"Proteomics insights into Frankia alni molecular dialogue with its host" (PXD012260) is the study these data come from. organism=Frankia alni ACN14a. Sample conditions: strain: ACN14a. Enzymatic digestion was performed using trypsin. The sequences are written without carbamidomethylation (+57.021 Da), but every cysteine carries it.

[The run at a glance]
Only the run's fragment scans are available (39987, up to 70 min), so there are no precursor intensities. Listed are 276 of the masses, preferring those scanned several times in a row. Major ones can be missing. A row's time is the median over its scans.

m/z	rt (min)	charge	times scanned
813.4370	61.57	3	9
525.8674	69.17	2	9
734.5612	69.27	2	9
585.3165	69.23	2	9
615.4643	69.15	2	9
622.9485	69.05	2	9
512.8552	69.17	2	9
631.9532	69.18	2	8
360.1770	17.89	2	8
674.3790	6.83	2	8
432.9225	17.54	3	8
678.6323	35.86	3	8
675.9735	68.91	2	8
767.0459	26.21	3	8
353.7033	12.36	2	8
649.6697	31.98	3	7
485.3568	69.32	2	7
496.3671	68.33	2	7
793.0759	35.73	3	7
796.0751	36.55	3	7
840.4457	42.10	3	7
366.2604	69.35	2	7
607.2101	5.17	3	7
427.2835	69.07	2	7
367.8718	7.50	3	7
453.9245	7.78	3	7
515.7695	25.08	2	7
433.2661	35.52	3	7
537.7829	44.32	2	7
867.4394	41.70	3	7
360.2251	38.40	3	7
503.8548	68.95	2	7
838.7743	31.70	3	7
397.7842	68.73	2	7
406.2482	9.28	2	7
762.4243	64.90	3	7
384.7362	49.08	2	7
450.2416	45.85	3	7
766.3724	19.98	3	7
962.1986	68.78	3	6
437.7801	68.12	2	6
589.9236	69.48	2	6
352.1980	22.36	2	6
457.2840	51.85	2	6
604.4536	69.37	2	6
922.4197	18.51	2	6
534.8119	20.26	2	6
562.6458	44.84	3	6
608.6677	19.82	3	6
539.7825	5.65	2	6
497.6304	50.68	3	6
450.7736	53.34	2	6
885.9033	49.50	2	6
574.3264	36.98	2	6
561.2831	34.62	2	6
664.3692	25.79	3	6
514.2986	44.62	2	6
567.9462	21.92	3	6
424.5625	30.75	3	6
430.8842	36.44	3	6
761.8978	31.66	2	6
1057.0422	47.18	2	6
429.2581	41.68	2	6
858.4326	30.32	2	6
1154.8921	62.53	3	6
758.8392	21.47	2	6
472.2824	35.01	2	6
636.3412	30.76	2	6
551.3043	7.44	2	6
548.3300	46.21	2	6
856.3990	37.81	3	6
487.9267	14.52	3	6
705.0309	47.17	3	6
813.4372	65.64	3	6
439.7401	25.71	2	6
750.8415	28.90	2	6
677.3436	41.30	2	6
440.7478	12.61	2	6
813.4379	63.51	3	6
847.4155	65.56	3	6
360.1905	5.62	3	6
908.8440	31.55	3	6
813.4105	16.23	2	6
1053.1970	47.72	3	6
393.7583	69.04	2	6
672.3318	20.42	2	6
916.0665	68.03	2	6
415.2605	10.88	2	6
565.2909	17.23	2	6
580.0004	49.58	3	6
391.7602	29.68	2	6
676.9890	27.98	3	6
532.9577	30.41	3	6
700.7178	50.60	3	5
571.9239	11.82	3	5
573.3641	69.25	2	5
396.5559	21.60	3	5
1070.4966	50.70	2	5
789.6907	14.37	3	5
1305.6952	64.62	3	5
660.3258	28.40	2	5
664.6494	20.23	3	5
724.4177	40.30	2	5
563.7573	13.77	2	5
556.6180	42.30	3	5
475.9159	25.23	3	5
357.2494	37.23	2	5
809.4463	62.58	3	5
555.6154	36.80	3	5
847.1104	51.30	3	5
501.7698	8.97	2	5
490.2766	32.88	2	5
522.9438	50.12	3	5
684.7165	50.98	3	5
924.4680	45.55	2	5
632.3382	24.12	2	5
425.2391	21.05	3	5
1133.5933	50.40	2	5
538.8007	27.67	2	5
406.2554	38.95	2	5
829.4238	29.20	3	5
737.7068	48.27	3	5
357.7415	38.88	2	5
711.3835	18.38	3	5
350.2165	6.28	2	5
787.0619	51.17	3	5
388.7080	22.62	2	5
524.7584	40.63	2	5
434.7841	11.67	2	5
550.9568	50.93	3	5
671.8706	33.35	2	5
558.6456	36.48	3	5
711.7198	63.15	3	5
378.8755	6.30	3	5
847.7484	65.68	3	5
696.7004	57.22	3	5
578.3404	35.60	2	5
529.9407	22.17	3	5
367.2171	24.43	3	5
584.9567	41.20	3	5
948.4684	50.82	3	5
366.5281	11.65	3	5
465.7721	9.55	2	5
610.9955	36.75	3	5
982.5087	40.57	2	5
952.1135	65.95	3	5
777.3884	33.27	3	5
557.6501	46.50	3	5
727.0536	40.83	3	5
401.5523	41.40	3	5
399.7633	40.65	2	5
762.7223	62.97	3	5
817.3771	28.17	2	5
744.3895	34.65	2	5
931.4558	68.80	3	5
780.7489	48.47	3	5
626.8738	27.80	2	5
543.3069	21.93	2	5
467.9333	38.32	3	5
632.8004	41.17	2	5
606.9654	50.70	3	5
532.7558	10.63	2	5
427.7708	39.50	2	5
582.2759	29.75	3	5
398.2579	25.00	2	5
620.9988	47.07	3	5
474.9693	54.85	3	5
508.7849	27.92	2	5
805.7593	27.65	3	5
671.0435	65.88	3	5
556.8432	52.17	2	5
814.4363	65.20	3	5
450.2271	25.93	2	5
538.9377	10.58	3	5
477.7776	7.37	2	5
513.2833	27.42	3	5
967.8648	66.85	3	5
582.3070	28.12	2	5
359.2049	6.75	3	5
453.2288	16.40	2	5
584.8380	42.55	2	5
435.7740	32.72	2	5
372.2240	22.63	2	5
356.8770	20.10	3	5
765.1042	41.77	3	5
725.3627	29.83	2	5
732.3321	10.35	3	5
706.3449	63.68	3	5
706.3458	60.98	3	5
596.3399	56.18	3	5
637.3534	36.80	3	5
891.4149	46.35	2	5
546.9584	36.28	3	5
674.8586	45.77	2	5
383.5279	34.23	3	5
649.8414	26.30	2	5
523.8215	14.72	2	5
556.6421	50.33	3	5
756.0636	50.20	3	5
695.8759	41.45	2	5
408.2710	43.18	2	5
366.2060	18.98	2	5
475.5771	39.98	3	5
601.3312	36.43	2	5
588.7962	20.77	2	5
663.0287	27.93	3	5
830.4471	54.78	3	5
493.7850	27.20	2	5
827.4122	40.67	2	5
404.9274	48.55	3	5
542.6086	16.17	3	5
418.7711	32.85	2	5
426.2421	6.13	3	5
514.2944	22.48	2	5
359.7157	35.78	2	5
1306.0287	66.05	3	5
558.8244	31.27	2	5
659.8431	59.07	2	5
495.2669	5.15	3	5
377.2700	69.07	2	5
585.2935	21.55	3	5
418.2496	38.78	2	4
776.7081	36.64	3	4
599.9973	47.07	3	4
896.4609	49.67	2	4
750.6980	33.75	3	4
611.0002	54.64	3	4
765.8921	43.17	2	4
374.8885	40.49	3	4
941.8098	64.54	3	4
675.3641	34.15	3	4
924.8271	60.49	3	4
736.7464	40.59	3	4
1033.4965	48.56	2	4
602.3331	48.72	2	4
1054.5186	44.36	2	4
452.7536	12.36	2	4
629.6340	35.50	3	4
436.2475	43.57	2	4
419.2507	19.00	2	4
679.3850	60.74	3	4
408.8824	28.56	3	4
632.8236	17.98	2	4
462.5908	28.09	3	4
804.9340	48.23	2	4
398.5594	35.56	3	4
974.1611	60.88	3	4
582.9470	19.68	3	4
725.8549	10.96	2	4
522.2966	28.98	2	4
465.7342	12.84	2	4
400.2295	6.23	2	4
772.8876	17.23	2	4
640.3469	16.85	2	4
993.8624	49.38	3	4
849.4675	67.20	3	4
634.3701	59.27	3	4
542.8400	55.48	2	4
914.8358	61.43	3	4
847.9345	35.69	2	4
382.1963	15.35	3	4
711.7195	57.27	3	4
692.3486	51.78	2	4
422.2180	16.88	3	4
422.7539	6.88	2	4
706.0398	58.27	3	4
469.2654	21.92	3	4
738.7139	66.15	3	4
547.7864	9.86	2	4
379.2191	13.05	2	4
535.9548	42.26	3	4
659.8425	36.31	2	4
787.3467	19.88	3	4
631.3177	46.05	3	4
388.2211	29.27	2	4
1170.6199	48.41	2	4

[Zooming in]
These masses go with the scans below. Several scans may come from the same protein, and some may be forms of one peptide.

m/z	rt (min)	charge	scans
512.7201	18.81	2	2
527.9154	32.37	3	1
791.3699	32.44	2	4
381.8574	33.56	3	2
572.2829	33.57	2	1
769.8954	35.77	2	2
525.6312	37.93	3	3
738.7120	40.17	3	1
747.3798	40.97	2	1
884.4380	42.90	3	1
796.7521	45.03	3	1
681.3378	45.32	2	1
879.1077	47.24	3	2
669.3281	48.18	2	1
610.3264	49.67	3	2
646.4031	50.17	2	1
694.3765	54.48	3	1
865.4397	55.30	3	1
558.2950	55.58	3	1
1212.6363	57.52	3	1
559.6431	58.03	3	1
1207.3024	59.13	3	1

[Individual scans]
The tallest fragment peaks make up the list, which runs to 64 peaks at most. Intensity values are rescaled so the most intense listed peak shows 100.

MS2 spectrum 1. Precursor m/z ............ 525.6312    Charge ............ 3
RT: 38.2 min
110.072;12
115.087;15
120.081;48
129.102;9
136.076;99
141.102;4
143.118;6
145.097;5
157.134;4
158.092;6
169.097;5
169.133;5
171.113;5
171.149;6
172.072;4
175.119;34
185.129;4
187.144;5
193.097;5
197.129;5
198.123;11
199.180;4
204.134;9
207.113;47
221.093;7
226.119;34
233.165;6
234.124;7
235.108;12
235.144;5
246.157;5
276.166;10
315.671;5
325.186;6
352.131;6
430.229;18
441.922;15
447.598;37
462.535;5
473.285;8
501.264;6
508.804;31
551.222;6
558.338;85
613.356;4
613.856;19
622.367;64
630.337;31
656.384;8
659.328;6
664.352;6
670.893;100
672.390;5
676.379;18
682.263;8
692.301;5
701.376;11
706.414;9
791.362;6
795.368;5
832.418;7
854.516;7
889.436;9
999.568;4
What each peak is: y1 +R at 175.119 | y2 +A at 246.157 | y6 at 676.379 | y8 2+ +LR at 473.285 | y9 2+ +A at 508.804 | y10 2+ +V at 558.338 | y11 2+ +Q at 622.367 | y12 2+ +P at 670.893 | y12 3+ at 447.598 | y13 2+ +A at 706.414 | b2 +YA at 235.108 | y1-NH3 at 158.092 | y9-NH3 at 999.568 | y11-NH3 2+ at 613.856 | a2 at 207.113 | AP-CO internal at 141.102 | VA-CO internal at 143.118 | AL-CO internal at 157.134 | AP internal at 169.097 | VA internal at 171.113 | AL internal at 185.129 | GY-CO internal at 193.097 | PQ-CO internal at 198.123 | GY internal at 221.093 | PQ internal at 226.119 | PQV internal at 325.186 | Imm-Y at 136.076
Putative peptide: YAPQVALRPGYLAR
Reliability: secure
Not ruled out: none

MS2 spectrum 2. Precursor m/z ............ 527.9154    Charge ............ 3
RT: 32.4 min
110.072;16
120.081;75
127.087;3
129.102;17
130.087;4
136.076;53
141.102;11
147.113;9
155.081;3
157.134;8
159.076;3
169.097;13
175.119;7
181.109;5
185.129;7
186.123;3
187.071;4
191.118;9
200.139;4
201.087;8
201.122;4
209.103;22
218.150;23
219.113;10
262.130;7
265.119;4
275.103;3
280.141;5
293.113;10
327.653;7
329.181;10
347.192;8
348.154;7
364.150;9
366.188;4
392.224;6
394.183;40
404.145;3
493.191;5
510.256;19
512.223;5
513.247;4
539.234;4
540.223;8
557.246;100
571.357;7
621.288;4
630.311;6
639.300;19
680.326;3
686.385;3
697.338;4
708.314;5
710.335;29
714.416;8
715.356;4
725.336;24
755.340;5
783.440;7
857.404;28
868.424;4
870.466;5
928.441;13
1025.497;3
What each peak is: y1 +K at 147.113 | y2 +A at 218.150 | y3 +E at 347.192 | y4 +Y at 510.256 | y5 +E at 639.300 | y6 +A at 710.335 | y7 +F at 857.404 | y8 +A at 928.441 | y9 +P at 1025.497 | y9 2+ at 513.247 | b2 +HA at 209.103 | b3 +A at 280.141 | b4 +N at 394.183 | b5 +Y at 557.246 | b6 2+ +P at 327.653 | b7 +A at 725.336 | y1-H2O at 129.102 | y1-NH3 at 130.087 | y2-H2O at 200.139 | y2-NH3 at 201.122 | y3-H2O at 329.181 | y5-H2O at 621.288 | b3-H2O at 262.130 | b5-H2O at 539.234 | b5-NH3 at 540.223 | b7-NH3 at 708.314 | a2 at 181.109 | a4 at 366.188 | a7 at 697.338 | PA-CO internal at 141.102 | PA internal at 169.097 | AF-CO internal at 191.118 | AE internal at 201.087 | AF internal at 219.113 | EY-CO internal at 265.119 | EY-H2O internal at 275.103 | EY internal at 293.113 | FAE internal at 348.154 | AEY internal at 364.150 | AEYE internal at 493.191 | Imm-H at 110.072 | Imm-F at 120.081 | Imm-Y at 136.076
Putative peptide: HAANYPAFAEYEAK
Reliability: secure
Not ruled out: none

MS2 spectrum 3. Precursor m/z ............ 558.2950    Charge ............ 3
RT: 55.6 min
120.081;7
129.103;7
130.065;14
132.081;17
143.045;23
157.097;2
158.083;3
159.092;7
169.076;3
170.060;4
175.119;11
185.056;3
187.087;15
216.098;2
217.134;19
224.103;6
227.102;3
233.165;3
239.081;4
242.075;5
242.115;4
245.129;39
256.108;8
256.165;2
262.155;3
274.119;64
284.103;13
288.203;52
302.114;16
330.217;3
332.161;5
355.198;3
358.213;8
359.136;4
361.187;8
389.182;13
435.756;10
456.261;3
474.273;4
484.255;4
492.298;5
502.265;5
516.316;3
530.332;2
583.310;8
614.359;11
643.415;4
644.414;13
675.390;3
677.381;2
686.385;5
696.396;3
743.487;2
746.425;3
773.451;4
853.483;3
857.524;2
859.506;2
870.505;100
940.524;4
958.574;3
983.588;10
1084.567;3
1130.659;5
What each peak is: y1 +R at 175.119 | y2 +L at 288.203 | y4 +LD at 516.316 | y5 +K at 644.414 | y6 +E at 773.451 | y7 +P at 870.505 | y7 2+ at 435.756 | y8 +I at 983.588 | y8 2+ at 492.298 | y9 +F at 1130.659 | y10 2+ +P at 614.359 | y12 2+ +GS at 686.385 | b2 +DW at 302.114 | b3 +G at 359.136 | y7-NH3 at 853.483 | y12-H2O 2+ at 677.381 | b2-H2O at 284.103 | a2 at 274.119 | PF-CO internal at 217.134 | GSP-H2O internal at 224.103 | PE internal at 227.102 | GSP internal at 242.115 | PF internal at 245.129 | SPF internal at 332.161 | PEK internal at 355.198 | PFI internal at 358.213 | GSPF internal at 389.182 | PEKLD internal at 583.310 | PEKLDL internal at 696.396 | Imm-F at 120.081 | Imm-W at 159.092
Putative peptide: DWGSPFIPEKLDLR
Reliability: secure
Not ruled out: none

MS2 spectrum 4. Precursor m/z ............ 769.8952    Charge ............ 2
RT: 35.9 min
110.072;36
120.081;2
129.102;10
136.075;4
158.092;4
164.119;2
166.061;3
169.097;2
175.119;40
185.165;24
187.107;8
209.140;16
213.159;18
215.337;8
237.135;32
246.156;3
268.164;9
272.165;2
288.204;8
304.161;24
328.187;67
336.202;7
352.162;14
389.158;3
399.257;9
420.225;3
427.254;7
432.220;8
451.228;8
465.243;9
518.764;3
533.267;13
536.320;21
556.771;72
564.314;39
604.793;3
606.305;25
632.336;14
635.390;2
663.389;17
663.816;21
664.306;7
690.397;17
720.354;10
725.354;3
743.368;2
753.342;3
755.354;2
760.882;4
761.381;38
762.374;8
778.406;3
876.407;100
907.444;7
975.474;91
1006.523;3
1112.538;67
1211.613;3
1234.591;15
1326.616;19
What each peak is: y1 +R at 175.119 | y2 +E at 304.161 | y4 +GA at 432.220 | y5 +T at 533.267 | y6 +V at 632.336 | y7 +E at 761.381 | y8 +D at 876.407 | y9 +V at 975.474 | y10 +H at 1112.538 | y10 2+ at 556.771 | y11 +V at 1211.613 | y11 2+ at 606.305 | y12 +D at 1326.616 | y12 2+ at 663.816 | y13 2+ +L at 720.354 | b2 +VL at 213.159 | b3 +D at 328.187 | b4 +V at 427.254 | b5 +H at 564.314 | b6 +V at 663.389 | b7 +D at 778.406 | b8 +E at 907.444 | b9 +V at 1006.523 | y1-NH3 at 158.092 | y7-H2O at 743.368 | a2 at 185.165 | a4 at 399.257 | a5 at 536.320 | a6 at 635.390 | precursor-H2O 2+ at 760.882 | VH-CO internal at 209.140 | VH internal at 237.135 | VHV internal at 336.202 | DVH internal at 352.162 | DVHV internal at 451.228 | LDVH internal at 465.243 | Imm-H at 110.072
Putative peptide: VLDVHVDEVTGAER
Reliability: secure
Not ruled out: none

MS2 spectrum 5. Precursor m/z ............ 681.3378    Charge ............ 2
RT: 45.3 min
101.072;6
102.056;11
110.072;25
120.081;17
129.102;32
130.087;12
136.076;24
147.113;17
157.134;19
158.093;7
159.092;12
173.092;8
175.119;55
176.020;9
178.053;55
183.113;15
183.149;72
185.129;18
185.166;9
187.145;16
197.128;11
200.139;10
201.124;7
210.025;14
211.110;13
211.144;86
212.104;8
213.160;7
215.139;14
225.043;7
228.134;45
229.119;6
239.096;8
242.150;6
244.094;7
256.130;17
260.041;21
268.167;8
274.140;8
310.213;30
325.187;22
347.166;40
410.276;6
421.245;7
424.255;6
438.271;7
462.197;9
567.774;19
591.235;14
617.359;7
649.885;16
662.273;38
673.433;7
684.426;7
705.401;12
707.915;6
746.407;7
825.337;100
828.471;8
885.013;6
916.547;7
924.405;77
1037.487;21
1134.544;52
What each peak is: y1 +R at 175.119 | y3 +GD at 347.166 | y4 +D at 462.197 | y5 +E at 591.235 | y6 +A at 662.273 | y7 +Y at 825.337 | y8 +V at 924.405 | y9 +L at 1037.487 | y10 +P at 1134.544 | y10 2+ at 567.774 | b2 +IN at 228.134 | b3 +P at 325.187 | b4 +L at 438.271 | y1-NH3 at 158.093 | b2-NH3 at 211.110 | b4-NH3 at 421.245 | a2 at 200.139 | a4 at 410.276 | PL-CO internal at 183.149 | LV-CO internal at 185.166 | PL internal at 211.144 | NP internal at 212.104 | LV internal at 213.160 | PLV internal at 310.213 | NPLV internal at 424.255 | Imm-E at 102.056 | Imm-Y at 136.076
Putative peptide: INPLVYAEDGDR
Reliability: secure
Not ruled out: none

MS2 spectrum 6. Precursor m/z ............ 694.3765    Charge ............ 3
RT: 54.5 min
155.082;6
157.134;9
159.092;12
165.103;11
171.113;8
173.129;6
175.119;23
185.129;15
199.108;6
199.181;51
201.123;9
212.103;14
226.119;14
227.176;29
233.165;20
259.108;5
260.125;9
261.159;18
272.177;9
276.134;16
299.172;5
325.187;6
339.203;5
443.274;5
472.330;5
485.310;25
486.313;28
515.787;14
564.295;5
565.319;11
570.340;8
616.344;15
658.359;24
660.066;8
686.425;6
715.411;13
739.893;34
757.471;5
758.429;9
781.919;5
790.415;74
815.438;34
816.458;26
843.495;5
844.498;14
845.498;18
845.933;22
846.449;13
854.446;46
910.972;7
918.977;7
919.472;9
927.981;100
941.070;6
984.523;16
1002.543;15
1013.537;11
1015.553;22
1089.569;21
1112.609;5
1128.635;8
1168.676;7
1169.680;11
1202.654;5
What each peak is: y1 +R at 175.119 | y4 +ILA at 472.330 | y9 2+ at 515.787 | y10 2+ +V at 565.319 | y11 2+ +W at 658.359 | y12 2+ +Y at 739.893 | y13 2+ +T at 790.415 | y14 2+ +Q at 854.446 | y15 2+ +F at 927.981 | y16 2+ +L at 984.523 | b2 +LL at 227.176 | y9-NH3 at 1013.537 | y10-NH3 at 1112.609 | y14-NH3 2+ at 845.933 | y15-H2O 2+ at 918.977 | y15-NH3 2+ at 919.472 | a2 at 199.181 | LA-CO internal at 157.134 | LA internal at 185.129 | FQ internal at 276.134 | Imm-W at 159.092
Putative peptide: LLFQTYWVGSREEILAR
Reliability: secure
Not ruled out: none
Likely co-fragmented peptide: LFLSLGSTPIANR (2+), giving b2 at 261.159 | y5 at 570.340 | y8 at 815.438 | y10 at 1015.553 | y11 at 1128.635

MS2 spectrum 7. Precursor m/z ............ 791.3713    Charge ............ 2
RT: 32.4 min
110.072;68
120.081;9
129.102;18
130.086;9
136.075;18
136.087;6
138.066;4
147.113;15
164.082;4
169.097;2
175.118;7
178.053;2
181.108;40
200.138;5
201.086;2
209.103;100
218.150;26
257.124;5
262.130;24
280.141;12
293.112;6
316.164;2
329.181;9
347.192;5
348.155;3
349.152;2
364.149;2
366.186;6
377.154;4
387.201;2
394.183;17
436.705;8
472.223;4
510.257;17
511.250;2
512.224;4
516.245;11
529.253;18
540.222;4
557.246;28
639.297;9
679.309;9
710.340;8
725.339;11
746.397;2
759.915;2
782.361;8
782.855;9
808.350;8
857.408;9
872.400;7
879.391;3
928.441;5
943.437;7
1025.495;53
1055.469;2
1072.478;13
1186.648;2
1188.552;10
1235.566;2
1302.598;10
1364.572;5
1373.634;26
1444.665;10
The same neutral mass as scan 2, in a different charge state and at about the same time. Shared peaks include scan 2's y2, y3, y4, y5, y6, y7, y8 and y9.
What each peak is: y1 +K at 147.113 | y2 +A at 218.150 | y3 +E at 347.192 | y4 +Y at 510.257 | y5 +E at 639.297 | y6 +A at 710.340 | y7 +F at 857.408 | y8 +A at 928.441 | y9 +P at 1025.495 | y10 +Y at 1188.552 | y11 +N at 1302.598 | y12 +A at 1373.634 | y13 +A at 1444.665 | b2 +HA at 209.103 | b3 +A at 280.141 | b4 +N at 394.183 | b5 +Y at 557.246 | b7 +PA at 725.339 | b8 +F at 872.400 | b8 2+ at 436.705 | b9 +A at 943.437 | b9 2+ at 472.223 | b10 +E at 1072.478 | b12 +YE at 1364.572 | y1-H2O at 129.102 | y1-NH3 at 130.086 | y2-H2O at 200.138 | y3-H2O at 329.181 | b3-H2O at 262.130 | b4-NH3 at 377.154 | b5-NH3 at 540.222 | b10-NH3 at 1055.469 | a2 at 181.108 | a4 at 366.186 | a5 at 529.253 | precursor-H2O 2+ at 782.361 | precursor-NH3 2+ at 782.855 | PA internal at 169.097 | AE internal at 201.086 | AAN internal at 257.124 | EY internal at 293.112 | PAF internal at 316.164 | FAE internal at 348.155 | ANY internal at 349.152 | AEY internal at 364.149 | PAFA internal at 387.201 | PAFAE internal at 516.245 | PAFAEY internal at 679.309 | Imm-H at 110.072 | Imm-F at 120.081 | Imm-Y at 136.075
Putative peptide: HAANYPAFAEYEAK
Reliability: secure
Not ruled out: none

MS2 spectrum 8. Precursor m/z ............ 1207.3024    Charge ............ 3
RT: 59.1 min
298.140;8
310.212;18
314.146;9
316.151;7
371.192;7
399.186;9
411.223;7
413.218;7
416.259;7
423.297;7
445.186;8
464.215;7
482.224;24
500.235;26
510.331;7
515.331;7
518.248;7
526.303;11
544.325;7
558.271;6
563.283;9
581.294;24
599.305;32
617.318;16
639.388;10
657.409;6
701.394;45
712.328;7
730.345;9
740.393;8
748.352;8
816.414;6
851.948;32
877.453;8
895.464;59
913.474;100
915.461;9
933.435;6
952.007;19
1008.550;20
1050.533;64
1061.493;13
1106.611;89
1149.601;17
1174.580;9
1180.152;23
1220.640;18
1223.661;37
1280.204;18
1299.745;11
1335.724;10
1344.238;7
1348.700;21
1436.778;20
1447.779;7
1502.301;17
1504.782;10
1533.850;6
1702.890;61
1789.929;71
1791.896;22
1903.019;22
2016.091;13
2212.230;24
What each peak is: y4 at 416.259 | y5 +V at 515.331 | y7 +GE at 701.394 | y8 +D at 816.414 | y9 +P at 913.474 | y10 +H at 1050.533 | y11 +V at 1149.601 | y12 +A at 1220.640 | y13 +Q at 1348.700 | y14 +V at 1447.779 | y15 +G at 1504.782 | y17 +PT at 1702.890 | y17 2+ at 851.948 | y18 +S at 1789.929 | y18 2+ at 895.464 | y19 +I at 1903.019 | y19 2+ at 952.007 | y20 +L at 2016.091 | y20 2+ at 1008.550 | y22 +PV at 2212.230 | y22 2+ at 1106.611 | y23 2+ +F at 1180.152 | y24 2+ +S at 1223.661 | y25 2+ +I at 1280.204 | y26 2+ +Q at 1344.238 | y28 2+ +GQ at 1436.778 | y29 2+ +M at 1502.301 | b3 +DLS at 316.151 | b5 +TT at 518.248 | b6 +V at 617.318 | b7 +M at 748.352 | b9 +GQ at 933.435 | b10 +Q at 1061.493 | b11 +I at 1174.580 | y26-NH3 2+ at 1335.724 | b3-H2O at 298.140 | b4-H2O at 399.186 | b5-H2O at 500.235 | b6-H2O at 599.305 | b7-H2O at 730.345 | PVL internal at 310.212 | GQQ internal at 314.146 | PVLI internal at 423.297 | MGQQ internal at 445.186 | PVLIS internal at 510.331
Putative peptide: DLSTTVMGQQISFPVLISPTGVQAVHPDGEVAVAR
Reliability: secure
Not ruled out: none

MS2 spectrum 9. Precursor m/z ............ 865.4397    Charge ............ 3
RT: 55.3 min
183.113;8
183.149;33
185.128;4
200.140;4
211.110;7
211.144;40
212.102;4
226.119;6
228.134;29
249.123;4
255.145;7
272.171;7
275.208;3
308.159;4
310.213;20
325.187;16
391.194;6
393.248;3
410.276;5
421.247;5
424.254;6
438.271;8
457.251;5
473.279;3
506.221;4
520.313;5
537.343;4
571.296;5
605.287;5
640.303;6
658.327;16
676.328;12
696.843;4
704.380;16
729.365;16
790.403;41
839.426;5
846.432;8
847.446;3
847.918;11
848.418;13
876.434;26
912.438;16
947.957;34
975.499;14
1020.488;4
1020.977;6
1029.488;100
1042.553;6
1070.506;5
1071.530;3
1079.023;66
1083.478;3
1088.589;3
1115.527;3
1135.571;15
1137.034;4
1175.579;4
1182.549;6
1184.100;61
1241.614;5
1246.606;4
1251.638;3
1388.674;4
Against scan 5, this peptide measures about 1232.64 Da heavier. Recurring here: scan 5's b2, b3 and b4. Shifted by that mass, divided by the ion's charge: scan 5's y10 2+ to 1184.100 (y22 2+ here).
What each peak is: y2 +PR at 272.171 | y5 +GGA at 457.251 | y6 +N at 571.296 | y7 +S at 658.327 | y8 +A at 729.365 | y9 +F at 876.434 | y10 +V at 975.499 | y11 +L at 1088.589 | y12 +Y at 1251.638 | y13 2+ +R at 704.380 | y15 2+ +GD at 790.403 | y16 2+ +D at 847.918 | y17 2+ +E at 912.438 | y18 2+ +A at 947.957 | y19 2+ +Y at 1029.488 | y20 2+ +V at 1079.023 | y21 2+ +L at 1135.571 | y22 2+ +P at 1184.100 | b2 +IN at 228.134 | b3 +P at 325.187 | b4 +L at 438.271 | b5 +V at 537.343 | y2-NH3 at 255.145 | y19-H2O 2+ at 1020.488 | y19-NH3 2+ at 1020.977 | y20-NH3 2+ at 1070.506 | y22-NH3 2+ at 1175.579 | b2-NH3 at 211.110 | b3-NH3 at 308.159 | b4-NH3 at 421.247 | b5-NH3 at 520.313 | a2 at 200.140 | a4 at 410.276 | PL-CO internal at 183.149 | PL internal at 211.144 | NP internal at 212.102 | GAP internal at 226.119 | PLV internal at 310.213 | NPLV internal at 424.254 | PLVY internal at 473.279 | y16 2+ M+1 at 848.418
Putative peptide: INPLVYAEDGDRYLVFASNGGAPR
Reliability: secure
Not ruled out: none

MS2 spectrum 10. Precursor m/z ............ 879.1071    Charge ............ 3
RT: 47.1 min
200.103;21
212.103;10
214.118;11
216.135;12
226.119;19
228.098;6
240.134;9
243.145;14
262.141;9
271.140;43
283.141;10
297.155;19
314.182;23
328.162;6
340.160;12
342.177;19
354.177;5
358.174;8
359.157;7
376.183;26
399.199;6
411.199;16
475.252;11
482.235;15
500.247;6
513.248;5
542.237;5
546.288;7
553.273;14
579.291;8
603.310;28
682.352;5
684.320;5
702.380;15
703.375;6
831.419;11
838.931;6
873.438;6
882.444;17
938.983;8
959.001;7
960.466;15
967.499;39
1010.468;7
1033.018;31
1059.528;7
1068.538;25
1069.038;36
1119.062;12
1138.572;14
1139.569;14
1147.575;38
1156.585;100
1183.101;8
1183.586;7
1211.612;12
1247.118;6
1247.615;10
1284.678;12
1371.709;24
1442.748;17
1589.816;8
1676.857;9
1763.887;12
What each peak is: y2 +DK at 262.141 | y3 +N at 376.183 | y4 +V at 475.252 | y5 +A at 546.288 | y6 +G at 603.310 | y7 +V at 702.380 | y8 +E at 831.419 | y9 +E at 960.466 | y10 +V at 1059.528 | y11 +P at 1156.585 | y12 +K at 1284.678 | y13 +S at 1371.709 | y14 +A at 1442.748 | y15 +F at 1589.816 | y16 +S at 1676.857 | y16 2+ at 838.931 | y17 +S at 1763.887 | y17 2+ at 882.444 | y18 2+ +L at 938.983 | y19 2+ +G at 967.499 | y20 2+ +M at 1033.018 | y21 2+ +A at 1068.538 | y22 2+ +T at 1119.062 | y23 2+ +G at 1147.575 | y24 2+ +A at 1183.101 | y25 2+ +G at 1211.612 | y26 2+ +A at 1247.118 | b3 +AAA at 214.118 | b4 +G at 271.140 | b5 +A at 342.177 | b6 +G at 399.199 | b7 +T at 500.247 | y3-H2O at 358.174 | y3-NH3 at 359.157 | y11-H2O at 1138.572 | y11-NH3 at 1139.569 | b7-H2O at 482.235 | b8-H2O at 553.273 | b9-H2O at 684.320 | a4 at 243.145 | a5 at 314.182 | precursor-NH3 3+ at 873.438 | AAG internal at 200.103 | SK internal at 216.135 | y21 2+ M+1 at 1069.038 | y26 2+ M+1 at 1247.615
Putative peptide: AAAGAGTAMGLSSFASKPVEEVGAVNDK
Reliability: secure
Not ruled out: none

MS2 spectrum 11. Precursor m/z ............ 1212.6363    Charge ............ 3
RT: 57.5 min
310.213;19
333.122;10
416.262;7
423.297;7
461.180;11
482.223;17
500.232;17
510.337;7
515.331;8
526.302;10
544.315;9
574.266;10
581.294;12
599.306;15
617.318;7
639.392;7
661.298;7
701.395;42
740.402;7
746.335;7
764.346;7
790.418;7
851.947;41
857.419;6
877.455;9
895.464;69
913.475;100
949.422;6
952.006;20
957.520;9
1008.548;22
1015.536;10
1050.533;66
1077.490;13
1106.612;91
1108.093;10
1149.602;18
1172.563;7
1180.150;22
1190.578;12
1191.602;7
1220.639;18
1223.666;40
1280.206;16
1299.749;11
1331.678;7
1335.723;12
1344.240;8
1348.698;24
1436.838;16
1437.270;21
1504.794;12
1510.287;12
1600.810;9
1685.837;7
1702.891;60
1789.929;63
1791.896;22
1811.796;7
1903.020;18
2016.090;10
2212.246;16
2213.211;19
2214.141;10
Compared with scan 8, this peptide measures about 16.00 Da heavier. Recurring here: that scan's y19 2+, y20, y20 2+, y22 2+, y23 2+, y24 2+, y25 2+ and y26 2+. Shifted by that mass, divided by the ion's charge: that scan's b7 to 764.346, b9 to 949.422, b10 to 1077.490, b11 to 1190.578, y29 2+ to 1510.287.
What each peak is: y4 at 416.262 | y5 +V at 515.331 | y7 +GE at 701.395 | y9 +PD at 913.475 | y10 +H at 1050.533 | y11 +V at 1149.602 | y12 +A at 1220.639 | y13 +Q at 1348.698 | y15 +GV at 1504.794 | y17 +PT at 1702.891 | y17 2+ at 851.947 | y18 +S at 1789.929 | y18 2+ at 895.464 | y19 +I at 1903.020 | y19 2+ at 952.006 | y20 +L at 2016.090 | y20 2+ at 1008.548 | y22 2+ +PV at 1106.612 | y23 2+ +F at 1180.150 | y24 2+ +S at 1223.666 | y25 2+ +I at 1280.206 | y26 2+ +Q at 1344.240 | y29 2+ +M[Oxidation]GQ at 1510.287 | b6 at 617.318 | b7 +M[Oxidation] at 764.346 | b9 +GQ at 949.422 | b10 +Q at 1077.490 | b11 +I at 1190.578 | y13-NH3 at 1331.678 | y26-NH3 2+ at 1335.723 | b5-H2O at 500.232 | b6-H2O at 599.306 | b7-H2O at 746.335 | b11-H2O at 1172.563 | PVL internal at 310.213 | M[Oxidation]GQ internal at 333.122 | PVLI internal at 423.297 | M[Oxidation]GQQ internal at 461.180
Putative peptide: DLSTTVM[Oxidation]GQQISFPVLISPTGVQAVHPDGEVAVAR
Reliability: probable
Not ruled out: none

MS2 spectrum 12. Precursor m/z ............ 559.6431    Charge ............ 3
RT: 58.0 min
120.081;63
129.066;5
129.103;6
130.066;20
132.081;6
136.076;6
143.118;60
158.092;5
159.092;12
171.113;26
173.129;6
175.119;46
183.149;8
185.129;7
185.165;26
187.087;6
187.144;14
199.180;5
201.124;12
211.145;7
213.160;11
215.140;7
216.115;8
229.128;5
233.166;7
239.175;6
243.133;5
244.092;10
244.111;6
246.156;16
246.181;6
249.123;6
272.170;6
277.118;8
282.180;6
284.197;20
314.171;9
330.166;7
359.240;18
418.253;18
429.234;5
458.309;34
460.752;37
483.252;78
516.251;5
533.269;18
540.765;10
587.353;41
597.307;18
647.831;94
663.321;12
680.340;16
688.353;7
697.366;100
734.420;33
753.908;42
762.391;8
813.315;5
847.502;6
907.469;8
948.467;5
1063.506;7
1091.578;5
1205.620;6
What each peak is: y1 +R at 175.119 | y3 +SR at 418.253 | y7 2+ at 483.252 | y8 2+ +D at 540.765 | y9 2+ +L at 597.307 | y10 2+ +T at 647.831 | y11 2+ +V at 697.366 | y12 2+ +I at 753.908 | b2 +GL at 171.113 | b3 +I at 284.197 | y1-NH3 at 158.092 | y4-NH3 at 516.251 | y5-NH3 at 663.321 | y6-NH3 at 762.391 | y7-NH3 at 948.467 | y8-NH3 at 1063.506 | y11-H2O 2+ at 688.353 | a2 at 143.118 | VT-CO internal at 173.129 | IV-CO internal at 185.165 | TL-CO internal at 187.144 | VT internal at 201.124 | IV internal at 213.160 | TL internal at 215.140 | TLD internal at 330.166 | VTLD internal at 429.234 | Imm-F at 120.081 | Imm-W at 159.092
Putative peptide: GLIVTLDWVFDSRR
Reliability: secure
Not ruled out: none
Likely co-fragmented peptide: GWTQDGGELFEVLAR (3+), giving y2 at 246.156 | y3 at 359.240 | y4 at 458.309 | y5 at 587.353 | y6 at 734.420 | y7 at 847.502 | y11 at 1205.620

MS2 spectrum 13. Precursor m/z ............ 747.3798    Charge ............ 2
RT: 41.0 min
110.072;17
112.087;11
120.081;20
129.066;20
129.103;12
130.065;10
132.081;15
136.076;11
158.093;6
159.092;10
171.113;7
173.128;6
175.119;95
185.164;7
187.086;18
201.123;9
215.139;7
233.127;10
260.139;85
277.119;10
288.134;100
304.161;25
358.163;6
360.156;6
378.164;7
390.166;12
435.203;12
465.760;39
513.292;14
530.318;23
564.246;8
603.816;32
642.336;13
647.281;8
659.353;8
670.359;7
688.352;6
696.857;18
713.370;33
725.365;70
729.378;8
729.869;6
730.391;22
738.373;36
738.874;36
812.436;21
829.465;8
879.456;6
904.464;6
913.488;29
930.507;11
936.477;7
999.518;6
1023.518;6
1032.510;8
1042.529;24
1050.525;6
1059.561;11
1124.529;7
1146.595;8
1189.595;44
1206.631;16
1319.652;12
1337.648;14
What each peak is: y1 +R at 175.119 | y4 +AQR at 530.318 | y5 +E at 659.353 | y6 +A at 730.391 | y7 +V at 829.465 | y8 +T at 930.507 | y8 2+ at 465.760 | y9 +E at 1059.561 | y10 +F at 1206.631 | y10 2+ at 603.816 | y11 2+ +W at 696.857 | b2 +TW at 288.134 | b3 +F at 435.203 | b4 +E at 564.246 | b11 at 1319.652 | y1-NH3 at 158.093 | y4-NH3 at 513.292 | y5-NH3 at 642.336 | y6-NH3 at 713.370 | y7-NH3 at 812.436 | y8-NH3 at 913.488 | y9-NH3 at 1042.529 | y10-NH3 at 1189.595 | y11-NH3 2+ at 688.352 | b5-H2O at 647.281 | a2 at 260.139 | precursor-H2O 2+ at 738.373 | precursor-NH3 2+ at 738.874 | VA internal at 171.113 | TV-CO internal at 173.128 | TV internal at 201.123 | FE internal at 277.119 | FET-H2O internal at 360.156 | FET internal at 378.164 | Imm-R-NH3 at 112.087 | Imm-F at 120.081 | Imm-W at 159.092
Putative peptide: TWFETVAEAQRR
Reliability: secure
Not ruled out: none

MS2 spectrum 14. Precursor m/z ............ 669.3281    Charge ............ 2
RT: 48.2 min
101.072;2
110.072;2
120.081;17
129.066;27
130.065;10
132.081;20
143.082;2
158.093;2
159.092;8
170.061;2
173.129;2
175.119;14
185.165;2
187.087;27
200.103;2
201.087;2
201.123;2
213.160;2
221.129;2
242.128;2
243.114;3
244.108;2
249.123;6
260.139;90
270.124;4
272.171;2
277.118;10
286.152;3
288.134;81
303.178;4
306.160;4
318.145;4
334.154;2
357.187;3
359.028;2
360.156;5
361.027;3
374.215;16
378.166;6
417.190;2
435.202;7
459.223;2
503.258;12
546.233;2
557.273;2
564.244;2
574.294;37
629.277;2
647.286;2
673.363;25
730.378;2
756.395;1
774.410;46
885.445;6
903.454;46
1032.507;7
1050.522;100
Against scan 13, this peptide measures about 156.10 Da lighter. The peaks in common include scan 13's b2, b3, b4 and y1. Shifted by that mass: that scan's y4 to 374.215 (y3 here), y5 to 503.258 (y4 here), y6 to 574.294 (y5 here), y7 to 673.363 (y6 here), y8 to 774.410 (y7 here).
What each peak is: y1 +R at 175.119 | y2 +Q at 303.178 | y3 +A at 374.215 | y4 +E at 503.258 | y5 +A at 574.294 | y6 +V at 673.363 | y7 +T at 774.410 | y8 +E at 903.454 | y9 +F at 1050.522 | b2 +TW at 288.134 | b3 +F at 435.202 | b4 +E at 564.244 | y1-NH3 at 158.093 | y2-NH3 at 286.152 | y3-NH3 at 357.187 | y5-NH3 at 557.273 | y7-H2O at 756.395 | y8-H2O at 885.445 | y9-H2O at 1032.507 | b2-H2O at 270.124 | b3-H2O at 417.190 | b4-H2O at 546.233 | b5-H2O at 647.286 | a2 at 260.139 | TV-CO internal at 173.129 | AQ internal at 200.103 | AE internal at 201.087 | TV internal at 201.123 | FE-CO internal at 249.123 | FE internal at 277.118 | WF-CO internal at 306.160 | WF internal at 334.154 | FET-H2O internal at 360.156 | FET internal at 378.166 | Imm-Q at 101.072 | Imm-F at 120.081 | Imm-W at 159.092
Putative peptide: TWFETVAEAQR
Reliability: secure
Not ruled out: none

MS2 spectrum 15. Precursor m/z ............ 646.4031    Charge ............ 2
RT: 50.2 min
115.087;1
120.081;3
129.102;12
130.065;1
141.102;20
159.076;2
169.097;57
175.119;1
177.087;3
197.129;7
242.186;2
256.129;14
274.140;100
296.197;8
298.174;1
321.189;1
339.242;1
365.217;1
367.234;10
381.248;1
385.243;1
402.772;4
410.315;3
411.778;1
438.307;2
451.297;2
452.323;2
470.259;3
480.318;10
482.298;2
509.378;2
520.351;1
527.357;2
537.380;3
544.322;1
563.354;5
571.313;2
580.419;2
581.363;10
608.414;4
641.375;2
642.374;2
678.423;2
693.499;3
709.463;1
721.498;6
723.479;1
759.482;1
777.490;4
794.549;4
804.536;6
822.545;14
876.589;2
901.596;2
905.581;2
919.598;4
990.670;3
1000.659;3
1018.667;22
What each peak is: y2 +AS at 177.087 | y3 +P at 274.140 | y5 +PV at 470.259 | y6 +T at 571.313 | b2 +KI at 242.186 | b3 +P at 339.242 | b4 +V at 438.307 | b5 +V at 537.380 | b6 +A at 608.414 | b7 +L at 721.498 | b8 +T at 822.545 | b8 2+ at 411.778 | b9 +P at 919.598 | b10 +V at 1018.667 | y2-H2O at 159.076 | y3-H2O at 256.129 | b5-NH3 at 520.351 | b6-NH3 2+ at 296.197 | b8-H2O at 804.536 | b8-H2O 2+ at 402.772 | b9-H2O at 901.596 | b9-H2O 2+ at 451.297 | b10-H2O at 1000.659 | a4 at 410.315 | a5 at 509.378 | a6 at 580.419 | a7 at 693.499 | a8 at 794.549 | a10 at 990.670 | PA-CO internal at 141.102 | PA internal at 169.097 | PV internal at 197.129 | TPV internal at 298.174 | PVPA internal at 365.217 | PVVA internal at 367.234 | VALT internal at 385.243 | PVVAL internal at 480.318 | PVVALT internal at 581.363
Putative peptide: KIPVVALTPVPAS
Reliability: secure
Not ruled out: none

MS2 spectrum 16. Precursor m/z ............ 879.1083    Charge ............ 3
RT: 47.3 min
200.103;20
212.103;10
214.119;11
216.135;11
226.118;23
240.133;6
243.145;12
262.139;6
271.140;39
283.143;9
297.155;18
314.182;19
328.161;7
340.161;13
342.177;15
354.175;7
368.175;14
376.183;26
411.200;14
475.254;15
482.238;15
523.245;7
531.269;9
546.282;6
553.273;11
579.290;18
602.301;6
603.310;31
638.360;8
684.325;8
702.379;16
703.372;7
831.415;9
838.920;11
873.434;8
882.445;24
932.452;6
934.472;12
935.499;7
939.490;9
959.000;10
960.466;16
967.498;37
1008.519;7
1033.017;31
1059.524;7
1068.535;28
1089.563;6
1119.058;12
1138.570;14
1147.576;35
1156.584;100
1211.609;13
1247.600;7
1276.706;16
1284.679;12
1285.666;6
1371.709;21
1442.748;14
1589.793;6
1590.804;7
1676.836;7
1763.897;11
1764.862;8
The same precursor as scan 10 and at about the same time. The peaks in common include that scan's y16 2+, y17 2+, y19 2+, y20 2+, y21 2+, y22 2+, y23 2+ and y25 2+.
What each peak is: y2 +DK at 262.139 | y3 +N at 376.183 | y4 +V at 475.254 | y5 +A at 546.282 | y6 +G at 603.310 | y7 +V at 702.379 | y8 +E at 831.415 | y9 +E at 960.466 | y10 +V at 1059.524 | y11 +P at 1156.584 | y12 +K at 1284.679 | y13 +S at 1371.709 | y14 +A at 1442.748 | y16 +SF at 1676.836 | y16 2+ at 838.920 | y17 2+ +S at 882.445 | y19 2+ +GL at 967.498 | y20 2+ +M at 1033.017 | y21 2+ +A at 1068.535 | y22 2+ +T at 1119.058 | y23 2+ +G at 1147.576 | y25 2+ +GA at 1211.609 | b3 +AAA at 214.119 | b4 +G at 271.140 | b5 +A at 342.177 | y11-H2O at 1138.570 | b7-H2O at 482.238 | b8-H2O at 553.273 | a4 at 243.145 | a5 at 314.182 | precursor-NH3 3+ at 873.434 | AAG internal at 200.103 | SK internal at 216.135
Putative peptide: AAAGAGTAMGLSSFASKPVEEVGAVNDK
Reliability: secure
Not ruled out: none

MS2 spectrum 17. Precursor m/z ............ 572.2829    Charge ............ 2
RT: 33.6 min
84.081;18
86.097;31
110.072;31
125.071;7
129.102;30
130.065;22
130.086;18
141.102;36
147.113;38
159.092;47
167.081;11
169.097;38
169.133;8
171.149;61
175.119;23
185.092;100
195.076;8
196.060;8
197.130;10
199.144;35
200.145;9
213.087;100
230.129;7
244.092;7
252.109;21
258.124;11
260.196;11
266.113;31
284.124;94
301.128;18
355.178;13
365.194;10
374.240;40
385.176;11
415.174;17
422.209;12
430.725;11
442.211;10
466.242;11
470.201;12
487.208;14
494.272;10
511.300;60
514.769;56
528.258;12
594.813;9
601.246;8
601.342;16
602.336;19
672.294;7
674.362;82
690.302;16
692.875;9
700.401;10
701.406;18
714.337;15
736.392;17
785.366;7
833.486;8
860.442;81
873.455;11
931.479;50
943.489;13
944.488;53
What each peak is: y1 +K at 147.113 | y2 +L at 260.196 | y3 +N at 374.240 | y4 +H at 511.300 | y5 +Y at 674.362 | y6 +W at 860.442 | y6 2+ at 430.725 | y7 +A at 931.479 | y7 2+ at 466.242 | y8 2+ +P at 514.769 | b2 +DP at 213.087 | b3 +A at 284.124 | b4 +W at 470.201 | y1-H2O at 129.102 | y1-NH3 at 130.086 | y4-NH3 at 494.272 | y6-NH3 2+ at 422.209 | b2-H2O at 195.076 | b3-H2O at 266.113 | a2 at 185.092 | a4 at 442.211 | PA-CO internal at 141.102 | PA internal at 169.097 | AW-CO internal at 230.129 | HN internal at 252.109 | AW internal at 258.124 | YH internal at 301.128 | PAW internal at 355.178 | HNL internal at 365.194 | YHN internal at 415.174 | WYH internal at 487.208 | YHNL internal at 528.258 | Imm-K-NH3 at 84.081 | Imm-L/I at 86.097 | Imm-H at 110.072 | Imm-W at 159.092
Putative peptide: DPAWYHNLK
Reliability: secure
Not ruled out: none

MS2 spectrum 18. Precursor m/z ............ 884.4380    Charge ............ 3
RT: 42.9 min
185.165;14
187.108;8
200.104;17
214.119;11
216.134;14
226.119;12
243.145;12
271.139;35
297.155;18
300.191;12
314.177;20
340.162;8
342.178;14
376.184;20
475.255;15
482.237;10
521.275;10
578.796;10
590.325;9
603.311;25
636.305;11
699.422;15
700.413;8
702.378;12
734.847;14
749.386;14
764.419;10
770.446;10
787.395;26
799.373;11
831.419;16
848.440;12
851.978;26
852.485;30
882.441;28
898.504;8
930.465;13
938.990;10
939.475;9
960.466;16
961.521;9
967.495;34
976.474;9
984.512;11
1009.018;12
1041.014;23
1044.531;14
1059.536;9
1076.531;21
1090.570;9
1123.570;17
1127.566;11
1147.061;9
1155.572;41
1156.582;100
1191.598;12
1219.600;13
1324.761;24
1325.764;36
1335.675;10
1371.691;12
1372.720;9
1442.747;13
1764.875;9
Compared with scan 16, the neutral mass is about 15.99 Da heavier. The peaks in common include scan 16's y8, y9, y10, y11, y13, y14, y17 2+ and y19 2+. Moved by the same mass, divided by the ion's charge: scan 16's y20 2+ to 1041.014, y21 2+ to 1076.531, y23 2+ to 1155.572, y25 2+ to 1219.600.
What each peak is: y3 +NDK at 376.184 | y4 +V at 475.255 | y6 +GA at 603.311 | y7 +V at 702.378 | y8 +E at 831.419 | y9 +E at 960.466 | y10 +V at 1059.536 | y11 +P at 1156.582 | y11 2+ at 578.796 | y13 +SK at 1371.691 | y14 +A at 1442.747 | y17 2+ +SSF at 882.441 | y18 2+ +L at 938.990 | y19 2+ +G at 967.495 | y20 2+ +M[Oxidation] at 1041.014 | y21 2+ +A at 1076.531 | y23 2+ +GT at 1155.572 | y25 2+ +GA at 1219.600 | b3 +AAA at 214.119 | b4 +G at 271.139 | b5 +A at 342.178 | y18-NH3 2+ at 930.465 | y20-CH4SO 2+ at 1009.018 | y21-CH4SO 2+ at 1044.531 | y23-CH4SO 2+ at 1123.570 | y23-NH3 2+ at 1147.061 | b7-H2O at 482.237 | a4 at 243.145 | AAG internal at 200.104 | SK internal at 216.134
Putative peptide: AAAGAGTAM[Oxidation]GLSSFASKPVEEVGAVNDK
Reliability: secure
Not ruled out: none

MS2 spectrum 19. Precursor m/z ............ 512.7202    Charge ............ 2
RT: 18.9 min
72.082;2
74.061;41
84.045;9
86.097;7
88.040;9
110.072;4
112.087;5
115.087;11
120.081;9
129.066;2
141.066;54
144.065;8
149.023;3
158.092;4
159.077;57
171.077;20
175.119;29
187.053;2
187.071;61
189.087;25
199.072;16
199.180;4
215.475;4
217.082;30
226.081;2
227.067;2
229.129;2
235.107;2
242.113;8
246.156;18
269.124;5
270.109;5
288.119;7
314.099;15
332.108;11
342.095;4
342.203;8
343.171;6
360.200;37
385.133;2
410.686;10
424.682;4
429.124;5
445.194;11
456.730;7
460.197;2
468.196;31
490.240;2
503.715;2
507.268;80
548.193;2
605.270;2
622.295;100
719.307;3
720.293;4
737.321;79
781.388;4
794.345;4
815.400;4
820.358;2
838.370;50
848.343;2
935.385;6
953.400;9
What each peak is: y1 +R at 175.119 | y2 +A at 246.156 | y3 +N at 360.200 | y4 +F at 507.268 | y5 +D at 622.295 | y6 +D at 737.321 | y7 +T at 838.370 | y8 +D at 953.400 | b2 +AD at 187.071 | b3 +T at 288.119 | y1-NH3 at 158.092 | y2-NH3 at 229.129 | y3-NH3 at 343.171 | y4-NH3 at 490.240 | y5-NH3 at 605.270 | y6-H2O at 719.307 | y6-NH3 at 720.293 | y7-H2O at 820.358 | y7-H2O 2+ at 410.686 | y8-H2O at 935.385 | y8-H2O 2+ at 468.196 | b3-H2O at 270.109 | b4-H2O at 385.133 | a2 at 159.077 | precursor-H2O 2+ at 503.715 | DT-CO internal at 189.087 | DT-H2O internal at 199.072 | DT internal at 217.082 | DTD-H2O internal at 314.099 | DTD internal at 332.108 | Imm-T at 74.061 | Imm-D at 88.040 | Imm-R-NH3 at 112.087 | Imm-F at 120.081
Putative peptide: ADTDDFNAR
Reliability: secure
Not ruled out: none

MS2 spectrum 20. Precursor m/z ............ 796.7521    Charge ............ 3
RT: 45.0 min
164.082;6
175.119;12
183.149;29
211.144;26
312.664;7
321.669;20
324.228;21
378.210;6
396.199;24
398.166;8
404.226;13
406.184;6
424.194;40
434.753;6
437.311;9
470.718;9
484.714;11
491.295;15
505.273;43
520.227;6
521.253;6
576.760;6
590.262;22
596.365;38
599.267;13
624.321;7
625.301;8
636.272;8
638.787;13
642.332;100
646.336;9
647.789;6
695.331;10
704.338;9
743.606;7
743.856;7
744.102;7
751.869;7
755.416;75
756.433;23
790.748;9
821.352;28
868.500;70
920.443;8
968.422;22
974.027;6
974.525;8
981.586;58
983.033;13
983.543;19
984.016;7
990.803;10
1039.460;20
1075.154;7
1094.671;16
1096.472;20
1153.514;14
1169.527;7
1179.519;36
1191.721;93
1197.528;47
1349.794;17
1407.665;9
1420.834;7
What each peak is: y1 +R at 175.119 | y4 +TGA at 404.226 | y5 +T at 505.273 | y6 +H at 642.332 | y6 2+ at 321.669 | y7 +L at 755.416 | y7 2+ at 378.210 | y8 +L at 868.500 | y8 2+ at 434.753 | y9 +L at 981.586 | y9 2+ at 491.295 | y10 +I at 1094.671 | y11 +P at 1191.721 | y11 2+ at 596.365 | y13 +GT at 1349.794 | y14 +A at 1420.834 | y19 2+ at 983.033 | b5 at 424.194 | b6 +P at 521.253 | b7 +D at 636.272 | b9 +GQ at 821.352 | b10 +F at 968.422 | b10 2+ at 484.714 | b11 +A at 1039.460 | b11 2+ at 520.227 | b12 +G at 1096.472 | b13 +T at 1197.528 | b13 2+ at 599.267 | b14 2+ +P at 647.789 | b15 +I at 1407.665 | b15 2+ at 704.338 | y6-H2O at 624.321 | y6-NH3 at 625.301 | y6-H2O 2+ at 312.664 | y19-H2O 2+ at 974.027 | y19-NH3 2+ at 974.525 | b5-H2O at 406.184 | b13-H2O at 1179.519 | b13-H2O 2+ at 590.262 | b14-H2O 2+ at 638.787 | b15-H2O 2+ at 695.331 | b16-H2O 2+ at 751.869 | b20-H2O 2+ at 984.016 | a5 at 396.199 | a13 at 1169.527 | precursor-H2O 3+ at 790.748 | PI-CO internal at 183.149 | PI internal at 211.144 | PIL internal at 324.228 | PDGQ internal at 398.166 | PILL internal at 437.311 | y19 2+ M+1 at 983.543
Putative peptide: ATGGHPDGQFAGTPILLLHTTGAR
Reliability: secure
Not ruled out: none

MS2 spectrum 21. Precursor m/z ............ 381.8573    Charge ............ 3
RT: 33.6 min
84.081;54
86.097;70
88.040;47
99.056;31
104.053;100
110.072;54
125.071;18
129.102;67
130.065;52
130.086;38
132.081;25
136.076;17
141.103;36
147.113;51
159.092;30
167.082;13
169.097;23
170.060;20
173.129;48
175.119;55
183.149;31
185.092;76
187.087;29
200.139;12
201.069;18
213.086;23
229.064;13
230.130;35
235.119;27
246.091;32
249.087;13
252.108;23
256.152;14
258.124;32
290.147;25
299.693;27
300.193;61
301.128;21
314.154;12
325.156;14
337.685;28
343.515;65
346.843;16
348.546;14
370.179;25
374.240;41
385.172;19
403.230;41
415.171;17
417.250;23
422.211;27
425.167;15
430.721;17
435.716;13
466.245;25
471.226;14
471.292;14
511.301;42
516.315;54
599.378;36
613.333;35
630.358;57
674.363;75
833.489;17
The same neutral mass as scan 17, at another charge and at about the same time. Recurring here: scan 17's b2, y1, y3, y4, y5, y6 2+ and y7 2+.
What each peak is: y1 +K at 147.113 | y3 +NL at 374.240 | y4 +H at 511.301 | y4 2+ at 256.152 | y5 +Y at 674.363 | y5 2+ at 337.685 | y6 2+ +W at 430.721 | y7 2+ +A at 466.245 | y8 3+ +P at 343.515 | b2 +DP at 213.086 | y1-H2O at 129.102 | y1-NH3 at 130.086 | y6-NH3 2+ at 422.211 | a1 at 88.040 | a2 at 185.092 | YHN internal at 415.171 | Imm-K-NH3 at 84.081 | Imm-L/I at 86.097 | Imm-H at 110.072 | Imm-Y at 136.076 | Imm-W at 159.092
Putative peptide: DPAWYHNLK
Reliability: secure
Not ruled out: none

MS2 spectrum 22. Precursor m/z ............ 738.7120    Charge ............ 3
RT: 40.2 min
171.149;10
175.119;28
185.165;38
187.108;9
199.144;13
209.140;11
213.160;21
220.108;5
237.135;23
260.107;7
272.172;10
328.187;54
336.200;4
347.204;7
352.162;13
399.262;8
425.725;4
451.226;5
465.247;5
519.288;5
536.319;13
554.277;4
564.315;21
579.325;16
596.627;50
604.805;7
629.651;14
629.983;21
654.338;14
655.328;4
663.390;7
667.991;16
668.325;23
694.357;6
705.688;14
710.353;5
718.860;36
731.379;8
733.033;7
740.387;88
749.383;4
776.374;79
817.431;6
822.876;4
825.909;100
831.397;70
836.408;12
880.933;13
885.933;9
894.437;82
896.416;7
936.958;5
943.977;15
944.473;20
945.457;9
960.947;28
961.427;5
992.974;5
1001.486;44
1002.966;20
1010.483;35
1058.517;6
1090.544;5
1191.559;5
Relative to scan 4, this peptide measures about 675.34 Da heavier. The peaks in common include scan 4's b2, b3, b5 and y1. Moved by the same mass, divided by the ion's charge: scan 4's y10 2+ to 894.437 (y16 2+ here), y11 2+ to 943.977 (y17 2+ here), y12 2+ to 1001.486 (y18 2+ here).
What each peak is: y1 +R at 175.119 | y5 at 579.325 | y6 +D at 694.357 | y11 2+ at 604.805 | y12 2+ +V at 654.338 | y13 2+ +E at 718.860 | y14 2+ +D at 776.374 | y15 2+ +V at 825.909 | y16 2+ +H at 894.437 | y17 2+ +V at 943.977 | y17 3+ at 629.651 | y18 2+ +D at 1001.486 | y18 3+ at 667.991 | y19 3+ +L at 705.688 | b2 +VL at 213.160 | b3 +D at 328.187 | b5 +VH at 564.315 | y13-NH3 2+ at 710.353 | y18-NH3 2+ at 992.974 | a2 at 185.165 | a5 at 536.319 | precursor-NH3 3+ at 733.033 | VH-CO internal at 209.140 | VH internal at 237.135 | VHV internal at 336.200 | DVH internal at 352.162 | DVHV internal at 451.226 | LDVH internal at 465.247 | y17 3+ M+1 at 629.983 | y18 3+ M+1 at 668.325 | y17 2+ M+1 at 944.473
Putative peptide: VLDVHVDEVTGAERDAVYAR
Reliability: secure
Not ruled out: none

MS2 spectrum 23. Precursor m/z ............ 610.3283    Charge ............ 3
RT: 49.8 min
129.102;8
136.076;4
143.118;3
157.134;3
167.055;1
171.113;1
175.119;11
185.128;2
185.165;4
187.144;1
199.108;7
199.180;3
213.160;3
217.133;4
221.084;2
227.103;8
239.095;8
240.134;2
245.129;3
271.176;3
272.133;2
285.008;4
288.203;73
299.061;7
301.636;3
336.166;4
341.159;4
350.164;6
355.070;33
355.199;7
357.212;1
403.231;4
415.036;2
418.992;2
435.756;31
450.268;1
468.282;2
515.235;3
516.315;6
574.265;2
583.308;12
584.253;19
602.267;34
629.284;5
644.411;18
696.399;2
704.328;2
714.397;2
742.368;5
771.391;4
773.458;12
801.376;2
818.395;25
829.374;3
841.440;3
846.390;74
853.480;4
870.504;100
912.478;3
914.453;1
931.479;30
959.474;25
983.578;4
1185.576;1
Relative to scan 3, this peptide measures about 156.10 Da heavier. Shared peaks include scan 3's y1, y2, y4, y5, y6, y7 and y7 2+. Moved by the same mass: scan 3's b3 to 515.235 (b4 here).
What each peak is: y1 +R at 175.119 | y2 +L at 288.203 | y3 +D at 403.231 | y4 +L at 516.315 | y5 +K at 644.411 | y6 +E at 773.458 | y7 +P at 870.504 | y7 2+ at 435.756 | b2 +RD at 272.133 | b4 +WG at 515.235 | b5 +S at 602.267 | b5 2+ at 301.636 | b6 2+ +P at 350.164 | b7 +F at 846.390 | b8 +I at 959.474 | b10 +PE at 1185.576 | b13 2+ +KLD at 771.391 | y2-NH3 at 271.176 | y7-NH3 at 853.480 | b5-H2O at 584.253 | b6-H2O 2+ at 341.159 | a7 at 818.395 | a8 at 931.479 | PE-CO internal at 199.108 | PF-CO internal at 217.133 | PE internal at 227.103 | PF internal at 245.129 | PEK internal at 355.199 | KLD internal at 357.212 | IPEK internal at 468.282 | PEKLD internal at 583.308
Putative peptide: RDWGSPFIPEKLDLR
Reliability: secure
Not ruled out: none

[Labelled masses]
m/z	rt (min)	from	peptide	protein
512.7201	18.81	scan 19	ADTDDFNAR	Uncharacterized protein (Q0RR66)
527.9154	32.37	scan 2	HAANYPAFAEYEAK	Uncharacterized protein (Q0RR66)
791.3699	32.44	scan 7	HAANYPAFAEYEAK	Uncharacterized protein (Q0RR66)
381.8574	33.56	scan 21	DPAWYHNLK	Uncharacterized protein (Q0RR66)
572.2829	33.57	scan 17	DPAWYHNLK	Uncharacterized protein (Q0RR66)
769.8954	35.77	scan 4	VLDVHVDEVTGAER	Uncharacterized protein (Q0RR66)
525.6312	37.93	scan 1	YAPQVALRPGYLAR	FMN-dependent alpha-hydroxy acid dehydrogenase (Q0RJT8)
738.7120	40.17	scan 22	VLDVHVDEVTGAERDAVYAR	Uncharacterized protein (Q0RR66)
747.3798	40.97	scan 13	TWFETVAEAQRR	FMN-dependent alpha-hydroxy acid dehydrogenase (Q0RJT8)
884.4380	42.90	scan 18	AAAGAGTAM[Oxidation]GLSSFASKPVEEVGAVNDK	FMN-dependent alpha-hydroxy acid dehydrogenase (Q0RJT8)
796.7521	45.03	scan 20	ATGGHPDGQFAGTPILLLHTTGAR	Uncharacterized protein (Q0RR66)
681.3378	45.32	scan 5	INPLVYAEDGDR	Uncharacterized protein (Q0RR66)
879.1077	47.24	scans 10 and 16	AAAGAGTAMGLSSFASKPVEEVGAVNDK	FMN-dependent alpha-hydroxy acid dehydrogenase (Q0RJT8)
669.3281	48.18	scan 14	TWFETVAEAQR	FMN-dependent alpha-hydroxy acid dehydrogenase (Q0RJT8)
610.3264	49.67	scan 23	RDWGSPFIPEKLDLR	FMN-dependent alpha-hydroxy acid dehydrogenase (Q0RJT8)
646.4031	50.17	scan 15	KIPVVALTPVPAS	Uncharacterized protein (Q0RR66)
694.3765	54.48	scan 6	LLFQTYWVGSREEILAR	FMN-dependent alpha-hydroxy acid dehydrogenase (Q0RJT8)
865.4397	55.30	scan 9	INPLVYAEDGDRYLVFASNGGAPR	Uncharacterized protein (Q0RR66)
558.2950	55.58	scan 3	DWGSPFIPEKLDLR	FMN-dependent alpha-hydroxy acid dehydrogenase (Q0RJT8)
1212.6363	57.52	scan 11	DLSTTVM[Oxidation]GQQISFPVLISPTGVQAVHPDGEVAVAR	FMN-dependent alpha-hydroxy acid dehydrogenase (Q0RJT8)
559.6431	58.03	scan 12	GLIVTLDWVFDSRR	FMN-dependent alpha-hydroxy acid dehydrogenase (Q0RJT8)
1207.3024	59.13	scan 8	DLSTTVMGQQISFPVLISPTGVQAVHPDGEVAVAR	FMN-dependent alpha-hydroxy acid dehydrogenase (Q0RJT8)

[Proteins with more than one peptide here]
- Scans 1, 3, 6, 8, 10, 11, 12, 13, 14, 16, 18 and 23: 9 peptides of FMN-dependent alpha-hydroxy acid dehydrogenase (FRAAL3579, Q0RJT8). These scans cover residues 6-17, 64-143, 154-181 and 186-199 of its 392 residues.
- Scans 2, 4, 5, 7, 9, 15, 17, 19, 20, 21 and 22: 9 peptides of Uncharacterized protein (FRAAL1295, Q0RR66). These scans cover residues 11-19, 26-49, 55-87, 100-133 and 137-149 of its 149 residues.